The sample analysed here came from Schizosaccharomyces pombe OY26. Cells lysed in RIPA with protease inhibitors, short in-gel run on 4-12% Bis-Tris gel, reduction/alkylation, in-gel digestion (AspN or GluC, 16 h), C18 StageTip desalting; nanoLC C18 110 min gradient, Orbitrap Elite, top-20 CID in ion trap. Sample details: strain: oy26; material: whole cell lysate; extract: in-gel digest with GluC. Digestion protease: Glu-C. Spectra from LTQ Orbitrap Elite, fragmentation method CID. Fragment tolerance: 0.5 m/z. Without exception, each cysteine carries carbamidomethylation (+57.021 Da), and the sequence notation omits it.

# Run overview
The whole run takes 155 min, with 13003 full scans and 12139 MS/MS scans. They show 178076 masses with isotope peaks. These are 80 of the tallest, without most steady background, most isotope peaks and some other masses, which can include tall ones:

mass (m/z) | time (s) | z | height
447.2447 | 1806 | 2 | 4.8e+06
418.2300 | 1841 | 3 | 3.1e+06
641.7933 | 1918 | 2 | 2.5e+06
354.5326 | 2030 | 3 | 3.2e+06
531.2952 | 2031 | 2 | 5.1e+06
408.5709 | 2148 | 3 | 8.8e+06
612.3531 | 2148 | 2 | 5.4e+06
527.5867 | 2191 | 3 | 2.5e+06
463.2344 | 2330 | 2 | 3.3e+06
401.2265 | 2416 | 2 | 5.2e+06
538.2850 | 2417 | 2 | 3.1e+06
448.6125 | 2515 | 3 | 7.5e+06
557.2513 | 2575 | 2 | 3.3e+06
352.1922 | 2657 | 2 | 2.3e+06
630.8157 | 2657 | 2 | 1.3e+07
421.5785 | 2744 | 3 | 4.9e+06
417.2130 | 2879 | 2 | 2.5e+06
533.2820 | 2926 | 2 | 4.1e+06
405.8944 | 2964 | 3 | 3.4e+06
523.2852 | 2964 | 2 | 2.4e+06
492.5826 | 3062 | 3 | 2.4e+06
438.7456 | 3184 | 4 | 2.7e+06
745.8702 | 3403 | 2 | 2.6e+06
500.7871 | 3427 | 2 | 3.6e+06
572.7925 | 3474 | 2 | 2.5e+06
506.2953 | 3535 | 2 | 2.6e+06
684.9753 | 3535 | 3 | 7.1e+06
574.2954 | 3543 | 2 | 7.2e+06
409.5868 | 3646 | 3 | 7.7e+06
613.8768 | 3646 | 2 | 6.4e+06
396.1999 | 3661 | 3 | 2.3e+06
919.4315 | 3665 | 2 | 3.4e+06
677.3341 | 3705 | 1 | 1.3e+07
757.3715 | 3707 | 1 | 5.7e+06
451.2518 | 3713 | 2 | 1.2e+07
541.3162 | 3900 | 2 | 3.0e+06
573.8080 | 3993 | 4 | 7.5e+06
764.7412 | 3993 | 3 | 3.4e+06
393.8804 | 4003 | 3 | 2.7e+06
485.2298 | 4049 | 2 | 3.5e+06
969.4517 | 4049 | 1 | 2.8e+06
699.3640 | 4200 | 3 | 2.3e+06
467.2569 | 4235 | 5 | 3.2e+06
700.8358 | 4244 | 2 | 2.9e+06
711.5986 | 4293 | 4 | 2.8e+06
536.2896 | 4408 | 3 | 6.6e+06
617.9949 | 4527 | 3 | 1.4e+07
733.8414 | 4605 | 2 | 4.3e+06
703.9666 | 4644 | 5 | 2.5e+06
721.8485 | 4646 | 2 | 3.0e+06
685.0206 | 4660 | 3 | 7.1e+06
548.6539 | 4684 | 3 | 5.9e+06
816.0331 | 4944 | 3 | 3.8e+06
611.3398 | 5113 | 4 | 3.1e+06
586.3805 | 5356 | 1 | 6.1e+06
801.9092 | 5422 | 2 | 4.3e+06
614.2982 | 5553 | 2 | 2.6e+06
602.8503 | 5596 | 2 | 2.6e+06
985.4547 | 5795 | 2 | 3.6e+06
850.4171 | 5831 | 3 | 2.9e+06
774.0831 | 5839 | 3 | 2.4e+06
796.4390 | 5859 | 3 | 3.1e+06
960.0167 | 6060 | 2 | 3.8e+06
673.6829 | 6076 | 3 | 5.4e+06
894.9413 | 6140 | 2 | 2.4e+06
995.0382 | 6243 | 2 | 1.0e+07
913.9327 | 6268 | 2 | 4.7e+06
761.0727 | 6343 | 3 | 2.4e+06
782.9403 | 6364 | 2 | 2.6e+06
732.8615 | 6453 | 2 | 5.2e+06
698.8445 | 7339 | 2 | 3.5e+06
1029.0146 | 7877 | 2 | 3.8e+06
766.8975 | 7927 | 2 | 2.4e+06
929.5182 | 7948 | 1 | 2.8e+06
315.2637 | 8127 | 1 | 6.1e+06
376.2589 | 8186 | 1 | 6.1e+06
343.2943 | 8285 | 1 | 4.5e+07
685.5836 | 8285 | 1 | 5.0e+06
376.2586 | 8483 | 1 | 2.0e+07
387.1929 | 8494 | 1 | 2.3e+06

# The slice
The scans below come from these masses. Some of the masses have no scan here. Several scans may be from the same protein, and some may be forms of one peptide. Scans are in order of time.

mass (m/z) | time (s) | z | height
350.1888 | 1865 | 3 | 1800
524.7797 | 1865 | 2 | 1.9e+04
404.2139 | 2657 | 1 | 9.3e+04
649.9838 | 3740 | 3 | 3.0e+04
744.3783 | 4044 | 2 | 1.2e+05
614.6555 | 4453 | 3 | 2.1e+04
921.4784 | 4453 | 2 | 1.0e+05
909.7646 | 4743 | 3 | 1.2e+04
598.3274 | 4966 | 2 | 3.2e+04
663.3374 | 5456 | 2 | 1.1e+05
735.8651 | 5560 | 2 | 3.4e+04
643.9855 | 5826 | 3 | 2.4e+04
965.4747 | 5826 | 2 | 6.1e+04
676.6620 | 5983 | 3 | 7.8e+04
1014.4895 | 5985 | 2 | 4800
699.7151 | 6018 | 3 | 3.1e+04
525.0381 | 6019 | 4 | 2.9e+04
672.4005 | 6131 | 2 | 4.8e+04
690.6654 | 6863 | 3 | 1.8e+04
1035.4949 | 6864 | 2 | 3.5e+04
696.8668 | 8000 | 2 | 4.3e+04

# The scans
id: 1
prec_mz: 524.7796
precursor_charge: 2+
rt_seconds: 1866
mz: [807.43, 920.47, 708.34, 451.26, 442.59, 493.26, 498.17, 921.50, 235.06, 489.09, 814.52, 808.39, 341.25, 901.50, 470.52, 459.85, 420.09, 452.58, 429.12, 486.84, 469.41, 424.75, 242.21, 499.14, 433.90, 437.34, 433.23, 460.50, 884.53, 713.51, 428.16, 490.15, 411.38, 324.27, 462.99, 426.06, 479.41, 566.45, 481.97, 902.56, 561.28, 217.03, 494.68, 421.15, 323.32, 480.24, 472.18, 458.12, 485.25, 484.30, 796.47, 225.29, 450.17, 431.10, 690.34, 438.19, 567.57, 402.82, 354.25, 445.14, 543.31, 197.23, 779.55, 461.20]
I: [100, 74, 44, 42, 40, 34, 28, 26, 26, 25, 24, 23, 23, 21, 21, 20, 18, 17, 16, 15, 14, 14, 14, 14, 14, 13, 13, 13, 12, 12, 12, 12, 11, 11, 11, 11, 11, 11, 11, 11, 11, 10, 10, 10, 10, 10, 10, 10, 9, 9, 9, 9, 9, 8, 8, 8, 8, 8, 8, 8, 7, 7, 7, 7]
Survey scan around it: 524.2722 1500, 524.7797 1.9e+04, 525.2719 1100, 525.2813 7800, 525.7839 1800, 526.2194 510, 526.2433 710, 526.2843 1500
Proposed peptide: KLVKDETSE, 99%
Annotation: y2 at 235.06, b2 at 242.21, b3-H2O at 323.32, b3-NH3 at 324.27, b3 at 341.25, b8++ or b4-H2O at 451.26, y8++ at 461.20, b4 at 469.41, b5-H2O at 566.45, y6-H2O at 690.34, y6 at 708.34, b6 at 713.51, b7-H2O at 796.47, y7 at 807.43, y7 isotope at 808.39, b7 at 814.52, b8-NH3 at 884.53, b8 at 901.50, b8 isotope at 902.56, y8 at 920.47, y8 isotope at 921.50

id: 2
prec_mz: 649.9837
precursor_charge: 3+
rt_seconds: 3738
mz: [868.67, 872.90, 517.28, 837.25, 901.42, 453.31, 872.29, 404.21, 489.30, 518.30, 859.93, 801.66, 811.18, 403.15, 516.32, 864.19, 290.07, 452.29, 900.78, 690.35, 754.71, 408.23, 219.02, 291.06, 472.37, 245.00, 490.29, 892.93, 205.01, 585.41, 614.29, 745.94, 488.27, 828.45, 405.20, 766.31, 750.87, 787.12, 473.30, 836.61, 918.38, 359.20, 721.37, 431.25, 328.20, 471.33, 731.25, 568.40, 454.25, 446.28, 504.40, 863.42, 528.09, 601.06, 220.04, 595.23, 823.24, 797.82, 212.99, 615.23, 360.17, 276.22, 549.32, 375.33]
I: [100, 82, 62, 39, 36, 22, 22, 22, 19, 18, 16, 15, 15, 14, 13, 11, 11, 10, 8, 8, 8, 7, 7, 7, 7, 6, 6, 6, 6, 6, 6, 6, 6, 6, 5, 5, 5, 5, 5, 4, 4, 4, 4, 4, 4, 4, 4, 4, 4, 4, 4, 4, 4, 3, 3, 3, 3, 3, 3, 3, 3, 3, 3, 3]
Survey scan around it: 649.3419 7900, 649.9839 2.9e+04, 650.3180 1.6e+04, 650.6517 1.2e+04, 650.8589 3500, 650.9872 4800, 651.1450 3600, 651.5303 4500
Proposed peptide: LVDLQKNLNSRCCAAGE, 99%
Annotation: y2 at 205.01, y3 at 276.22, b3 at 328.20, y5-H2O at 489.30, y5-H2O isotope at 490.29, y12++ at 690.35, b12++ at 721.37, y13++ at 754.71, b13++ at 801.66, y14++ at 811.18, y7 at 823.24, b14++ at 837.25, y15++ at 868.67, b15++ at 872.90, b16++ at 901.42

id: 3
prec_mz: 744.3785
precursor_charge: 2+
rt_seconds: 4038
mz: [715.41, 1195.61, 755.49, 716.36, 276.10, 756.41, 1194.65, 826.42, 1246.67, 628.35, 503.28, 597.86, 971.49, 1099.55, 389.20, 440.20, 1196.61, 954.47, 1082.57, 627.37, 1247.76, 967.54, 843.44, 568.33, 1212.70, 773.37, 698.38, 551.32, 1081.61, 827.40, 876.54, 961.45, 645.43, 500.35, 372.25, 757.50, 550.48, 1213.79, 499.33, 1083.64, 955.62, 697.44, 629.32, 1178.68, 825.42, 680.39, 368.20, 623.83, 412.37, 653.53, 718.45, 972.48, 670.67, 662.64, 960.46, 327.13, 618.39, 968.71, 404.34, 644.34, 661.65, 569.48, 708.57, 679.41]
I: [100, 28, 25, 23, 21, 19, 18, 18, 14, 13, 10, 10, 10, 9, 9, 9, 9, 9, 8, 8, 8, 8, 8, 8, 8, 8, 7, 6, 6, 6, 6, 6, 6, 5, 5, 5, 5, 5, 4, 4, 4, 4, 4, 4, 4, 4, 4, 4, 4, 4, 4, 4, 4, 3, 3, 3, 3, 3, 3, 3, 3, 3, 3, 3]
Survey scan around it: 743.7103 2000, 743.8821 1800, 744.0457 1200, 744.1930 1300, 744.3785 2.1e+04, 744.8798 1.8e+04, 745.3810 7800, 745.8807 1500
Proposed peptide: QLFQQQPDNIKE, 99%
Annotation: y2 at 276.10, b3 or y3 at 389.20, b4-H2O at 499.33, b4-NH3 at 500.35, y4 at 503.28, y5 at 618.39, y10++ at 623.83, b5-H2O at 627.37, b5-NH3 at 628.35, b5-NH3 isotope at 629.32, b5 at 645.43, y11++ at 680.39, y6-H2O at 697.44, y6-NH3 at 698.38, y6 at 715.41, y6 isotope at 716.36, b6-H2O at 755.49, b6 at 773.37, y7-H2O at 825.42, y7-NH3 at 826.42, y7-NH3 isotope at 827.40, y7 at 843.44, y8-NH3 at 954.47, y8-NH3 isotope at 955.62, b8-H2O at 967.54, b8-H2O isotope at 968.71, y8 at 971.49, y8 isotope at 972.48, y9-NH3 or b9-NH3 at 1082.57, y9 or b9 at 1099.55, b10-H2O at 1194.65, b10-NH3 at 1195.61, b10-NH3 isotope at 1196.61, b10 at 1212.70, b10 isotope at 1213.79, y10 at 1246.67, y10 isotope at 1247.76

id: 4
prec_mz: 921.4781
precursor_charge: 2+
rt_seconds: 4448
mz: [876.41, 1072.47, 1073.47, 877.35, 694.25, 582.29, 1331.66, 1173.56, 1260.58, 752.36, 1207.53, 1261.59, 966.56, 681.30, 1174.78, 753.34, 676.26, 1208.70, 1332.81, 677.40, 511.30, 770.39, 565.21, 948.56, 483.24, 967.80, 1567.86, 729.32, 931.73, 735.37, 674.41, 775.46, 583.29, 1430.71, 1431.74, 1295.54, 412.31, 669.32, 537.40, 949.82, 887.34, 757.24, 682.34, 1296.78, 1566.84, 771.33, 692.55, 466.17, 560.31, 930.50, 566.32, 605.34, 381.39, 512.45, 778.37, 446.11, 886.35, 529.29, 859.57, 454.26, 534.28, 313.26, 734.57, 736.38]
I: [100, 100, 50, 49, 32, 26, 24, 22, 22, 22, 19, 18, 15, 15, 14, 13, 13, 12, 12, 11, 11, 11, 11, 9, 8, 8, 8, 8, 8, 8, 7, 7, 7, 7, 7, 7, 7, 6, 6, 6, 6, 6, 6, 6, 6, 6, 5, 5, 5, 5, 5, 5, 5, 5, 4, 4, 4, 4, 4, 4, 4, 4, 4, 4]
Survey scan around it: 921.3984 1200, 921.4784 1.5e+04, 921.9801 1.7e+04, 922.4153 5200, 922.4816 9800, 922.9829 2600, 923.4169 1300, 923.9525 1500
Proposed peptide: ALQVVASTPVPSSAEEKE, 99%
Annotation: b3 at 313.26, b4 at 412.31, a5 at 483.24, b5 at 511.30, b5 isotope at 512.45, y4 at 534.28, b6-NH3 at 565.21, b6-NH3 isotope at 566.32, b6 at 582.29, b6 isotope at 583.29, y5 at 605.34, b7 at 669.32, y6-H2O at 674.41, b8-H2O at 752.36, b8 at 770.39, b8 isotope at 771.33, y8 at 876.41, y8 isotope at 877.35, b10-H2O at 948.56, b10 at 966.56, y10 at 1072.47, y10 isotope at 1073.47, y11 at 1173.56, y12 at 1260.58, y12 isotope at 1261.59, y13 at 1331.66, y13 isotope at 1332.81, y14 at 1430.71, y14 isotope at 1431.74, b16 at 1566.84

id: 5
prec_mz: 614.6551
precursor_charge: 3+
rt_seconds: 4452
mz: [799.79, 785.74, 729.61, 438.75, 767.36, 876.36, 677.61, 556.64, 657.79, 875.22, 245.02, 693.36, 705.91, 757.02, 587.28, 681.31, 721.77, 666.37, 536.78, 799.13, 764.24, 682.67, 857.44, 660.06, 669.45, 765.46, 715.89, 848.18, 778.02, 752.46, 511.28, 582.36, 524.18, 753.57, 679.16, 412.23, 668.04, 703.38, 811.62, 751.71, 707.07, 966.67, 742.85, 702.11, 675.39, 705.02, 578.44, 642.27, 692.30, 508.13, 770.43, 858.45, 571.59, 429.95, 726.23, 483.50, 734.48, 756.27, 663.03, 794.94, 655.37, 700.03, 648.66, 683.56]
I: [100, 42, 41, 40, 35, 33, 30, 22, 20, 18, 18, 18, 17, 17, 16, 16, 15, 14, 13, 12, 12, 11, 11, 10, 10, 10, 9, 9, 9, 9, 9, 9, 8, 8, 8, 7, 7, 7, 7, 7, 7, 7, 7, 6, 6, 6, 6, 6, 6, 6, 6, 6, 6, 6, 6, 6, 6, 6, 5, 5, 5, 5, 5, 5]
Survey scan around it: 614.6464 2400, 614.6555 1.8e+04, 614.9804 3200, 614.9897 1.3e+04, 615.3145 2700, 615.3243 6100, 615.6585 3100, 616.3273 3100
The same neutral mass as scan 4, at another charge and at about the same time. The peaks in common include scan 4's b4, b5, b6, b7, b8, b10 and y8.
Proposed peptide: ALQVVASTPVPSSAEEKE, 99%
Annotation: b4 at 412.23, y8++ at 438.75, b5 at 511.28, y10++ at 536.78, b6 at 582.36, y11++ or y5-H2O at 587.28, y13++ at 666.37, b7 at 669.45, y6 at 692.30, y14++ at 715.89, b8-H2O at 752.46, b8 at 770.43, b17++ at 848.18, y8 at 876.36, b10 at 966.67

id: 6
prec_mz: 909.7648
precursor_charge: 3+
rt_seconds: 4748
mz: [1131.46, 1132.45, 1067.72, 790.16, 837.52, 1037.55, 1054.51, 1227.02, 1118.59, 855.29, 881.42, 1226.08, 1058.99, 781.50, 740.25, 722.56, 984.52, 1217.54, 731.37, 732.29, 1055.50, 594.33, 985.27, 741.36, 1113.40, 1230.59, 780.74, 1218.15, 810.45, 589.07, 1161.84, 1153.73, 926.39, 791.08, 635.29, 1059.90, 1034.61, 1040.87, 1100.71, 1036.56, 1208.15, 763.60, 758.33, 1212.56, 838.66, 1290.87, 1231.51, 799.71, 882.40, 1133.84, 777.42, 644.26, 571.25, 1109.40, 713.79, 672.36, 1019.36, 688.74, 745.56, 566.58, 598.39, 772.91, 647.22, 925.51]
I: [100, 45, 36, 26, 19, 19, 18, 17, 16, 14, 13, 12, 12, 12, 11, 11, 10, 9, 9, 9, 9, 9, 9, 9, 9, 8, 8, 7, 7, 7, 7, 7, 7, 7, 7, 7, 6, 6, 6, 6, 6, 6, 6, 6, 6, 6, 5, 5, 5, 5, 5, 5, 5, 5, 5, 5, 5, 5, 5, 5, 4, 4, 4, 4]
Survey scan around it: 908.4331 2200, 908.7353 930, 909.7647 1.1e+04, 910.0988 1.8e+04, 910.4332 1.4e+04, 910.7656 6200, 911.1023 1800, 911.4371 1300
Proposed peptide: QYQKLTYEPASSTVPGHVFTSEEE, 90%
Annotation: y5 at 594.33, b14-H2O++ at 790.16, y16++ at 837.52, b7 at 925.51, b18-H2O++ at 985.27, b8-H2O at 1036.56, b8-NH3 at 1037.55, b8 at 1054.51, b8 isotope at 1055.50, b19++ at 1067.72, y10 at 1131.46, y10 isotope at 1132.45, b21++ at 1161.84, y11-H2O at 1212.56, b22++ at 1226.08, y11 at 1230.59, y11 isotope at 1231.51

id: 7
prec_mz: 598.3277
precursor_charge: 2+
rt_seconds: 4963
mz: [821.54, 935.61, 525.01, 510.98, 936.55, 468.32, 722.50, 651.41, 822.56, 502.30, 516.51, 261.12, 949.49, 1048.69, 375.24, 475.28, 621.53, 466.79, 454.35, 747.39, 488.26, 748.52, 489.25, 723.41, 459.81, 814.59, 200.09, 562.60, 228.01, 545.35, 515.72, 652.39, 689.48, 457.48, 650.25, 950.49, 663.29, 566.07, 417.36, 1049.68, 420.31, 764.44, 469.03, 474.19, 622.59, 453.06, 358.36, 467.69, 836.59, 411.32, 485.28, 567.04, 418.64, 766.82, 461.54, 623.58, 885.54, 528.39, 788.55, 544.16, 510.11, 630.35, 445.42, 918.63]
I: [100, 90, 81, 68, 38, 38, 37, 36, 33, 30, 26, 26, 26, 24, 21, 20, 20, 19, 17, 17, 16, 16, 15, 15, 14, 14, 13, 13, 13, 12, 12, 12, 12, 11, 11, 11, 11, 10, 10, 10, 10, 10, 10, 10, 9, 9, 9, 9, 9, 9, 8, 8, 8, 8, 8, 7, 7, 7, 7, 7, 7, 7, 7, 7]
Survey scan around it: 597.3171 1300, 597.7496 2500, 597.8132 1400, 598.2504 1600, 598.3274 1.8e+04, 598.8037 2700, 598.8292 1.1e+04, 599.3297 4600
Proposed peptide: FLRAYAVNLE, 98%
Annotation: y2 or b2 at 261.12, y3 at 375.24, b7++ at 411.32, b3 at 417.36, y8++ or b8++ at 468.32, y4 at 474.19, b4 at 488.26, y9++ or b9++ at 525.01, y5-NH3 at 528.39, y5 at 545.35, b5 at 651.41, b5 isotope at 652.39, b6 at 722.50, b6 isotope at 723.41, b7 at 821.54, b7 isotope at 822.56, y8 at 935.61, y8 isotope at 936.55, y9 or b9 at 1048.69

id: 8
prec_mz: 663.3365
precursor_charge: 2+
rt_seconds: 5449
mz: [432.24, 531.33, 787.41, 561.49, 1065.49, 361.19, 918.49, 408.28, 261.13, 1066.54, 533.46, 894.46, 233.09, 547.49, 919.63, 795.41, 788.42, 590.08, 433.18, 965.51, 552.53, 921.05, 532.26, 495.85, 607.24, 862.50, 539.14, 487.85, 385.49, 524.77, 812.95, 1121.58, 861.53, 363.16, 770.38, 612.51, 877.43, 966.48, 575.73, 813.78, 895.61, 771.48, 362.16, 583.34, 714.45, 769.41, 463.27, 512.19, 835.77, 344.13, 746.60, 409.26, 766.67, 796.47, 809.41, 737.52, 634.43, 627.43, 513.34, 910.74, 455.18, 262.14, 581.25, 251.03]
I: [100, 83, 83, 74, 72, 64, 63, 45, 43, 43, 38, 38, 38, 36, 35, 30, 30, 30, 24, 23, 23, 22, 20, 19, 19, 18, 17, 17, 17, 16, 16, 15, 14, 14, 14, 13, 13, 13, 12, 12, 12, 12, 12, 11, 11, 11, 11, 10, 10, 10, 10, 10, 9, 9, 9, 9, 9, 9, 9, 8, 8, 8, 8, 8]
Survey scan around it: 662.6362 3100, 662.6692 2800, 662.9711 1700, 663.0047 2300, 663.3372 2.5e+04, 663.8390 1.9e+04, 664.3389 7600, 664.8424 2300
Proposed peptide: LFFMQQVARGE, 99%
Annotation: a2 at 233.09, b2 at 261.13, y3-NH3 at 344.13, y3 at 361.19, y3 isotope at 362.16, b3 at 408.28, b3 isotope at 409.26, y4 at 432.24, y4 isotope at 433.18, y5 at 531.33, y5 isotope at 532.26, y9++ at 533.46, b4 at 539.14, b9++ at 561.49, y7-H2O at 769.41, y7-NH3 at 770.38, y7 at 787.41, y7 isotope at 788.42, b6 at 795.41, b6 isotope at 796.47, b7-NH3 at 877.43, b7 at 894.46, b7 isotope at 895.61, y8 at 918.49, y8 isotope at 919.63, b8 at 965.51, b8 isotope at 966.48, y9 at 1065.49, y9 isotope at 1066.54, b9 at 1121.58

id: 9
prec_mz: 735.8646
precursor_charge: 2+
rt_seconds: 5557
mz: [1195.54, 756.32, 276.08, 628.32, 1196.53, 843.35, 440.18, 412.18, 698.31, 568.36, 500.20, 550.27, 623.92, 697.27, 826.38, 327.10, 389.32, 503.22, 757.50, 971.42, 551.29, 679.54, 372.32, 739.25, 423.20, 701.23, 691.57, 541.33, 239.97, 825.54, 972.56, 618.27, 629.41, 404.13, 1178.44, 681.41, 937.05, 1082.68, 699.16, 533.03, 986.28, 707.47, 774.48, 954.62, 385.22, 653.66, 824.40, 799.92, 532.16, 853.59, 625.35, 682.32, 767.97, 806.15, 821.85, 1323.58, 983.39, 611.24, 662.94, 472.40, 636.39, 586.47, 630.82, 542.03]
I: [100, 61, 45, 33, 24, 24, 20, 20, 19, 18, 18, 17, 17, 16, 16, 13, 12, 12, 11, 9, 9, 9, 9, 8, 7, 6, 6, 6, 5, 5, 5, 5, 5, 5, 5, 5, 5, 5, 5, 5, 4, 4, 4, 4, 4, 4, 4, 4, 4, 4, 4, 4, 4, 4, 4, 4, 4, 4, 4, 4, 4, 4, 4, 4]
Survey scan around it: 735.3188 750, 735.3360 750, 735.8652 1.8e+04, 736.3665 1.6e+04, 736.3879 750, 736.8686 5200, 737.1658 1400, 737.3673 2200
Against scan 3, the neutral mass is about 17.03 Da lighter. Shared peaks include scan 3's y2, y4, y5, y7, y8 and y10++. Moved by the same mass: scan 3's b5 to 628.32, b6 to 756.32, b10 to 1195.54.
Proposed peptide: [Gln->pyro-Glu]-QLFQQQPDNIKE, 99%
Annotation: y2 at 276.08, y3 at 389.32, b4 at 500.20, y4 at 503.22, y9++ at 550.27, b5-NH3 at 611.24, y5 at 618.27, y10++ at 623.92, b5 at 628.32, b5 isotope at 629.41, y6-H2O at 697.27, y6-NH3 at 698.31, y6-NH3 isotope at 699.16, b6-NH3 at 739.25, b6 at 756.32, b6 isotope at 757.50, y7-NH3 at 826.38, y7 at 843.35, y8 at 971.42, y8 isotope at 972.56, b10-NH3 at 1178.44, b10 at 1195.54, b10 isotope at 1196.53, b11 at 1323.58

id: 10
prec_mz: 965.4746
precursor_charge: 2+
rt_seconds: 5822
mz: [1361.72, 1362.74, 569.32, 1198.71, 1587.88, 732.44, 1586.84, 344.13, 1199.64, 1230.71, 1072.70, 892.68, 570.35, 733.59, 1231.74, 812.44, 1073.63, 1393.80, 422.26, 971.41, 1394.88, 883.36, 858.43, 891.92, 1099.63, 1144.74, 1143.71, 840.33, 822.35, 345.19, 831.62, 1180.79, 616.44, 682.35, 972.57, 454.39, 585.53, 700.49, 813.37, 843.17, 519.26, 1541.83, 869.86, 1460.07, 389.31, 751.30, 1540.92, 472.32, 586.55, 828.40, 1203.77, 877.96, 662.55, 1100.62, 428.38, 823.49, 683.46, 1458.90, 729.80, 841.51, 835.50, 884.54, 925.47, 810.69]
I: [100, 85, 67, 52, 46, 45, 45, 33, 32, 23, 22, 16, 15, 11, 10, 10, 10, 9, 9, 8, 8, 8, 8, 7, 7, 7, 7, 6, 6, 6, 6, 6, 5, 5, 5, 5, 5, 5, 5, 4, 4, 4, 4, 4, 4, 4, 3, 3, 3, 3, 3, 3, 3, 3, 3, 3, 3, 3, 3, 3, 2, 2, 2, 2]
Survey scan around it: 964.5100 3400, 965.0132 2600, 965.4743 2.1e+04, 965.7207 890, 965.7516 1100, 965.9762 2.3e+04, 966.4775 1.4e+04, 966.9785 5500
Proposed peptide: SAACFYSALKVYPQPVE, 99%
Annotation: y3 at 344.13, y4-H2O at 454.39, y4 at 472.32, b5-H2O at 519.26, y5 at 569.32, y5 isotope at 570.35, b6-H2O at 682.35, b6-H2O isotope at 683.46, b6 at 700.49, y6 at 732.44, y6 isotope at 733.59, y7 at 831.62, b8-H2O at 840.33, b8-H2O isotope at 841.51, b8 at 858.43, b9 at 971.41, b9 isotope at 972.57, y9 at 1072.70, y9 isotope at 1073.63, b10 at 1099.63, b10 isotope at 1100.62, y10 at 1143.71, b11-H2O at 1180.79, b11 at 1198.71, b11 isotope at 1199.64, y11 at 1230.71, y11 isotope at 1231.74, b12 at 1361.72, b12 isotope at 1362.74, y12 at 1393.80, y12 isotope at 1394.88, b13 at 1458.90, y13 at 1540.92, y13 isotope at 1541.83, b14 at 1586.84, b14 isotope at 1587.88

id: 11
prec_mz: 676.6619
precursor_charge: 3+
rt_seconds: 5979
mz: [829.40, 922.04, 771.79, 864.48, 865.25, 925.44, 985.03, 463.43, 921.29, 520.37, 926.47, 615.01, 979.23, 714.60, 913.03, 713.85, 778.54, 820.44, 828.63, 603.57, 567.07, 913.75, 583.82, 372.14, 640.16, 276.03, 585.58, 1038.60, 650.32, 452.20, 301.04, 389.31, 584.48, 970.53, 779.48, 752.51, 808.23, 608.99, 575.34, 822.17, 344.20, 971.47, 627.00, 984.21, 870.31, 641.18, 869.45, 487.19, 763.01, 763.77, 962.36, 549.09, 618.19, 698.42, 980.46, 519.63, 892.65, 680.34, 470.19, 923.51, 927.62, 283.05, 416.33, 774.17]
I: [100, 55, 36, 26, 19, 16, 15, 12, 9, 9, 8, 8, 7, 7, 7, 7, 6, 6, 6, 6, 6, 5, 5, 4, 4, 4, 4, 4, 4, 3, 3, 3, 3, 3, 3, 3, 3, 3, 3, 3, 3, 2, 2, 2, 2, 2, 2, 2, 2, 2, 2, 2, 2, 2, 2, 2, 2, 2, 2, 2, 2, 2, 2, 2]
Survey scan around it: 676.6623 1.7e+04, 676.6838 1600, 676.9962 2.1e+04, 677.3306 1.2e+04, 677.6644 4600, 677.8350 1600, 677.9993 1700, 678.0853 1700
Proposed peptide: ADNADDLFQIPKNFYKE, 99%
Annotation: y2 at 276.03, b3 at 301.04, b4 at 372.14, y7++ at 463.43, b5 at 487.19, y9++ at 583.82, y12++ at 771.79, y13++ at 829.40, y14++ at 864.48, y15++ at 921.29, y7 at 925.44, y7 isotope at 926.47, y8 at 1038.60

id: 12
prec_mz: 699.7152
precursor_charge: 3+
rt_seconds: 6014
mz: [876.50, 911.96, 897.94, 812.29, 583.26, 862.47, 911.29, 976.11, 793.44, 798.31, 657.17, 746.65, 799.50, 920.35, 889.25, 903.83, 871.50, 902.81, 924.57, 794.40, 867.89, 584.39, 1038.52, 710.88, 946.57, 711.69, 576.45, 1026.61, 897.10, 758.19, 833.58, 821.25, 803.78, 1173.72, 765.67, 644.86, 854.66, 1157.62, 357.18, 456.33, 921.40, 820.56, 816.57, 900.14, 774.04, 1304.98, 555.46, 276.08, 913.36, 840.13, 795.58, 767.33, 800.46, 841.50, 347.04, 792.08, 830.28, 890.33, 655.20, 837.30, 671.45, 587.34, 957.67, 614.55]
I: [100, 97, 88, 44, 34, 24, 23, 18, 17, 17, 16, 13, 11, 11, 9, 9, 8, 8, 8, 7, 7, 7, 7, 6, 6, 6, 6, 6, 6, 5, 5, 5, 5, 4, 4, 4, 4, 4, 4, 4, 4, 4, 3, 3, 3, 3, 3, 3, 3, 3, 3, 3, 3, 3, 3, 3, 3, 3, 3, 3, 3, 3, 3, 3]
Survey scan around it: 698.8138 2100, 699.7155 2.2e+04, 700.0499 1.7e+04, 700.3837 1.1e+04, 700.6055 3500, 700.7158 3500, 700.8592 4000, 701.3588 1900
Proposed peptide: RTVPEPIMNLLRAMQAKE, 99%
Annotation: y2 at 276.08, b3 at 357.18, b10++ at 576.45, b5 at 583.26, b5 isotope at 584.39, y10++ at 587.34, b12++ at 710.88, b13++ at 746.65, b7 at 793.44, b7 isotope at 794.40, b14++ at 812.29, b16++ at 911.96, y16++ at 920.35, b8 at 924.57, y8 at 946.57, b9 at 1038.52, y10 at 1173.72

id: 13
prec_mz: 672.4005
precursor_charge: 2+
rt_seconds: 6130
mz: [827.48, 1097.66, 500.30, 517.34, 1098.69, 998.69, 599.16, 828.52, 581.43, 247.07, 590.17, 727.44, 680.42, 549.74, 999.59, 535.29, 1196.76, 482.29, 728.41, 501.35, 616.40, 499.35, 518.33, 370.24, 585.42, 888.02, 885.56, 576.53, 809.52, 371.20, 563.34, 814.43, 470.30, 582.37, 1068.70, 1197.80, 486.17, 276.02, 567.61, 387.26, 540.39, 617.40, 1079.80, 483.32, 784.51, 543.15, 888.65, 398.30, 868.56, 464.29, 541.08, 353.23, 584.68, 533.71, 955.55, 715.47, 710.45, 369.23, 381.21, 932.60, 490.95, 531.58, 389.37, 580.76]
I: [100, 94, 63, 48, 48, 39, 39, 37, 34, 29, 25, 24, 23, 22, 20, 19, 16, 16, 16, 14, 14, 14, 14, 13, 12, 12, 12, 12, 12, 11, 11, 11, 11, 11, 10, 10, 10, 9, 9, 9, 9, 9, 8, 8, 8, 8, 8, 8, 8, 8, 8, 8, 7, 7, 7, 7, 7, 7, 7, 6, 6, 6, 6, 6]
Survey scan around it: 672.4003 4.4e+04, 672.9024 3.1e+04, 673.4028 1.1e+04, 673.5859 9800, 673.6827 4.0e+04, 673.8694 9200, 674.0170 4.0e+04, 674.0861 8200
Proposed peptide: FKLQPLGTIVVE, 98%
Annotation: y2 at 247.07, b3 at 389.37, b4-H2O at 499.35, b4-NH3 at 500.30, b4-NH3 isotope at 501.35, b4 at 517.34, b4 isotope at 518.33, y11++ or b11++ at 599.16, y6 at 617.40, b6-NH3 at 710.45, b6 at 727.44, b7 at 784.51, y8-H2O at 809.52, y8 at 827.48, y8 isotope at 828.52, b8-NH3 at 868.56, b8 at 885.56, y9 at 955.55, b9 at 998.69, b9 isotope at 999.59, y10 at 1068.70, b10 at 1097.66, b10 isotope at 1098.69, y11 or b11 at 1196.76

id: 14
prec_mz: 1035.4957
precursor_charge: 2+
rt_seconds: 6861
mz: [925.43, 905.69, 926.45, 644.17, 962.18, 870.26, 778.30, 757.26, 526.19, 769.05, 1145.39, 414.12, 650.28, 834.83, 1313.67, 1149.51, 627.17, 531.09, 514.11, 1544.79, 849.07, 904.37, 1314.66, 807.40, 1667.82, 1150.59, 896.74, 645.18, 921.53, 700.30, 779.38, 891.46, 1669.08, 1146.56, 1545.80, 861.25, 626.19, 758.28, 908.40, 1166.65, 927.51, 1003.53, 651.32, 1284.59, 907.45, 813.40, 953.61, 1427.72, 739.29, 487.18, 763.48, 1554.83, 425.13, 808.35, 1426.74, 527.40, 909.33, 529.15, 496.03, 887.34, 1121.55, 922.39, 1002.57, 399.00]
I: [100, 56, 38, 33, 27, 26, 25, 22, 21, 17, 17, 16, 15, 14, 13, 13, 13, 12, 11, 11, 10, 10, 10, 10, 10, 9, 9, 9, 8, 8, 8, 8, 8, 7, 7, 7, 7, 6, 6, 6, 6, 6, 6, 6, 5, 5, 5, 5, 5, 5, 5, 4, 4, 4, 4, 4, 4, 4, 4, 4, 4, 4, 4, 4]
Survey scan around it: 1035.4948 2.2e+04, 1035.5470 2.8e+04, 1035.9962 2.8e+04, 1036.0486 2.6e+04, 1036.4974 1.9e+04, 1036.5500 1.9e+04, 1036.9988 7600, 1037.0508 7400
Compared with scan 11, the neutral mass is about 42.01 Da heavier. Shared peaks include scan 11's y7 and y15++. Shifted by that mass: that scan's b4 to 414.12, b5 to 529.15.
Proposed peptide: [Acetyl]-ADNADDLFQIPKNFYKE, 99%
Annotation: b4 at 414.12, b5 at 529.15, b6-H2O at 626.19, b6-NH3 at 627.17, b6 at 644.17, b6 isotope at 645.18, y5 at 700.30, b7-H2O at 739.29, b7 at 757.26, b7 isotope at 758.28, b8-NH3 at 887.34, b8 at 904.37, y7-H2O at 907.45, y7-NH3 at 908.40, y7-NH3 isotope at 909.33, y15++ at 921.53, y7 at 925.43, y7 isotope at 926.45, b16++ at 962.18, b10 at 1145.39, b10 isotope at 1146.56, y9-NH3 at 1149.51, y9-NH3 isotope at 1150.59, y9 at 1166.65, y10 at 1313.67, y10 isotope at 1314.66, y11 at 1426.74, y11 isotope at 1427.72

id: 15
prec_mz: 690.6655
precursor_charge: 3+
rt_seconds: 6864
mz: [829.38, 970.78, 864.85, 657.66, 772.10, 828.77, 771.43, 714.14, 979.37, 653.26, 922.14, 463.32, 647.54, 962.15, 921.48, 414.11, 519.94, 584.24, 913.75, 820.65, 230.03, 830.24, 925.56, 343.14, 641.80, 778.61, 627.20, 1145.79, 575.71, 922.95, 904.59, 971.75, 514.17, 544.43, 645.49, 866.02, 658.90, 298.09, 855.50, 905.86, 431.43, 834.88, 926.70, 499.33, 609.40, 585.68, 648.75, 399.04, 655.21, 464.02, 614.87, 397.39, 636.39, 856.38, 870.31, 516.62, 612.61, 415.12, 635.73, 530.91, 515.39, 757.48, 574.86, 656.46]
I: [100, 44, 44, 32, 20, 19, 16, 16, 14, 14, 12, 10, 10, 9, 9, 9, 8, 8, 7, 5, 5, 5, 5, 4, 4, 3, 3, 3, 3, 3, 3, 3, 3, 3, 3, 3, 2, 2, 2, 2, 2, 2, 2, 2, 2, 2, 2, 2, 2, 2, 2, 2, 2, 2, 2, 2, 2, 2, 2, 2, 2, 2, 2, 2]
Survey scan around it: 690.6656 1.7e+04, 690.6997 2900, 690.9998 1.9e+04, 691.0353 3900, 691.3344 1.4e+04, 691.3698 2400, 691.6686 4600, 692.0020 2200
Same neutral mass as scan 14, at another charge and at about the same time. The peaks in common include scan 14's b4, b8, b16++, y7 and y15++.
Proposed peptide: [Acetyl]-ADNADDLFQIPKNFYKE, 99%
Annotation: b3 at 343.14, b4 at 414.11, b4 isotope at 415.12, y7++ at 463.32, y8++ at 519.94, b6-NH3 at 627.20, y16+++ at 653.26, y10++ at 657.66, y11++ at 714.14, y12++ at 771.43, y13++ at 829.38, y14++ at 864.85, b8 at 904.59, y15++ at 921.48, y7 at 925.56, y7 isotope at 926.70, b16++ at 962.15, y16++ at 979.37

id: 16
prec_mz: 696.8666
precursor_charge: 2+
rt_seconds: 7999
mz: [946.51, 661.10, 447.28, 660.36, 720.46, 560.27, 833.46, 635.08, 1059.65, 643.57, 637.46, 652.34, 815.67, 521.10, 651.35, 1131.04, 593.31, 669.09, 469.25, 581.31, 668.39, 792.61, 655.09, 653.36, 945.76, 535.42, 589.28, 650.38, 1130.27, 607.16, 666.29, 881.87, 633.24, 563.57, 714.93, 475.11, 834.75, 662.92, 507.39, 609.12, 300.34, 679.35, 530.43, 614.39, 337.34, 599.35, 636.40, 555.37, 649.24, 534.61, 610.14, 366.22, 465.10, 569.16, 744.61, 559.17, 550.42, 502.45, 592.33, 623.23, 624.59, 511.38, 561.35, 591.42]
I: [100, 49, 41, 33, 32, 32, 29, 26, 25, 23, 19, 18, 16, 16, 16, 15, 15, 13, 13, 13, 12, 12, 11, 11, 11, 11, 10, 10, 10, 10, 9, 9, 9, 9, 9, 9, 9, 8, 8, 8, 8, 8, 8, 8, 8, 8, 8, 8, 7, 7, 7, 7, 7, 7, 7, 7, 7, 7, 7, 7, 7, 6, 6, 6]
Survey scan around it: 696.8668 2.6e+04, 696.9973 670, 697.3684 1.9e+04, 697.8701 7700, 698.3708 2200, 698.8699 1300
Proposed peptide: unknown

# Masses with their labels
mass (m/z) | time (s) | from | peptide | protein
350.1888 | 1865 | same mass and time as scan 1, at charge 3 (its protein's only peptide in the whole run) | KLVKDETSE | SPBC16D10.01c (rests on one peptide)
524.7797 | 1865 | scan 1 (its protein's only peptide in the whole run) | KLVKDETSE | SPBC16D10.01c (rests on one peptide)
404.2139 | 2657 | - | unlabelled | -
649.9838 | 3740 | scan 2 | LVDLQKNLNSRCCAAGE | alp11
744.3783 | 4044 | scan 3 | QLFQQQPDNIKE | tom20
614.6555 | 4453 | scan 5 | ALQVVASTPVPSSAEEKE | tom20
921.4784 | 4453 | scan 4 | ALQVVASTPVPSSAEEKE | tom20
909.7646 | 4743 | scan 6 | QYQKLTYEPASSTVPGHVFTSEEE | alp11
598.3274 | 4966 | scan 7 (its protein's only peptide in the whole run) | FLRAYAVNLE | dph5 (rests on one peptide)
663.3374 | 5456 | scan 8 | LFFMQQVARGE | tom20
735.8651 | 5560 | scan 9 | [Gln->pyro-Glu]-QLFQQQPDNIKE | tom20
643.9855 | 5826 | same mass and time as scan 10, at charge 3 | SAACFYSALKVYPQPVE | tom20
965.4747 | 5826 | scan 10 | SAACFYSALKVYPQPVE | tom20
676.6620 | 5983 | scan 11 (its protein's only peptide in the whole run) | ADNADDLFQIPKNFYKE | sss1 (rests on one peptide)
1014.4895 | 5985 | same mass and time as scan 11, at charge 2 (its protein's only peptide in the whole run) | ADNADDLFQIPKNFYKE | sss1 (rests on one peptide)
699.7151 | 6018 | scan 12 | RTVPEPIMNLLRAMQAKE | tom20
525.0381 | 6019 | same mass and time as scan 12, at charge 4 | RTVPEPIMNLLRAMQAKE | tom20
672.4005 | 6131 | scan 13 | FKLQPLGTIVVE | alp11
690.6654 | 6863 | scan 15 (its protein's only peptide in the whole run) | [Acetyl]-ADNADDLFQIPKNFYKE | sss1 (rests on one peptide)
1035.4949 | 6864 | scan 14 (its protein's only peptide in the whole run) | [Acetyl]-ADNADDLFQIPKNFYKE | sss1 (rests on one peptide)
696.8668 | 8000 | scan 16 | unlabelled | -

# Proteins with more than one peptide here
- Scans 2, 6 and 13: 3 peptides of Cell polarity protein alp11 (alp11, Q10235). These scans cover residues 41-64, 71-82 and 147-163 of its 234 residues.
- Scans 3, 4, 5, 8, 9, 10 and 12: 5 peptides of Mitochondrial import receptor subunit tom20 (tom20, O14225). These scans cover residues 65-122 and 129-146 of its 152 residues.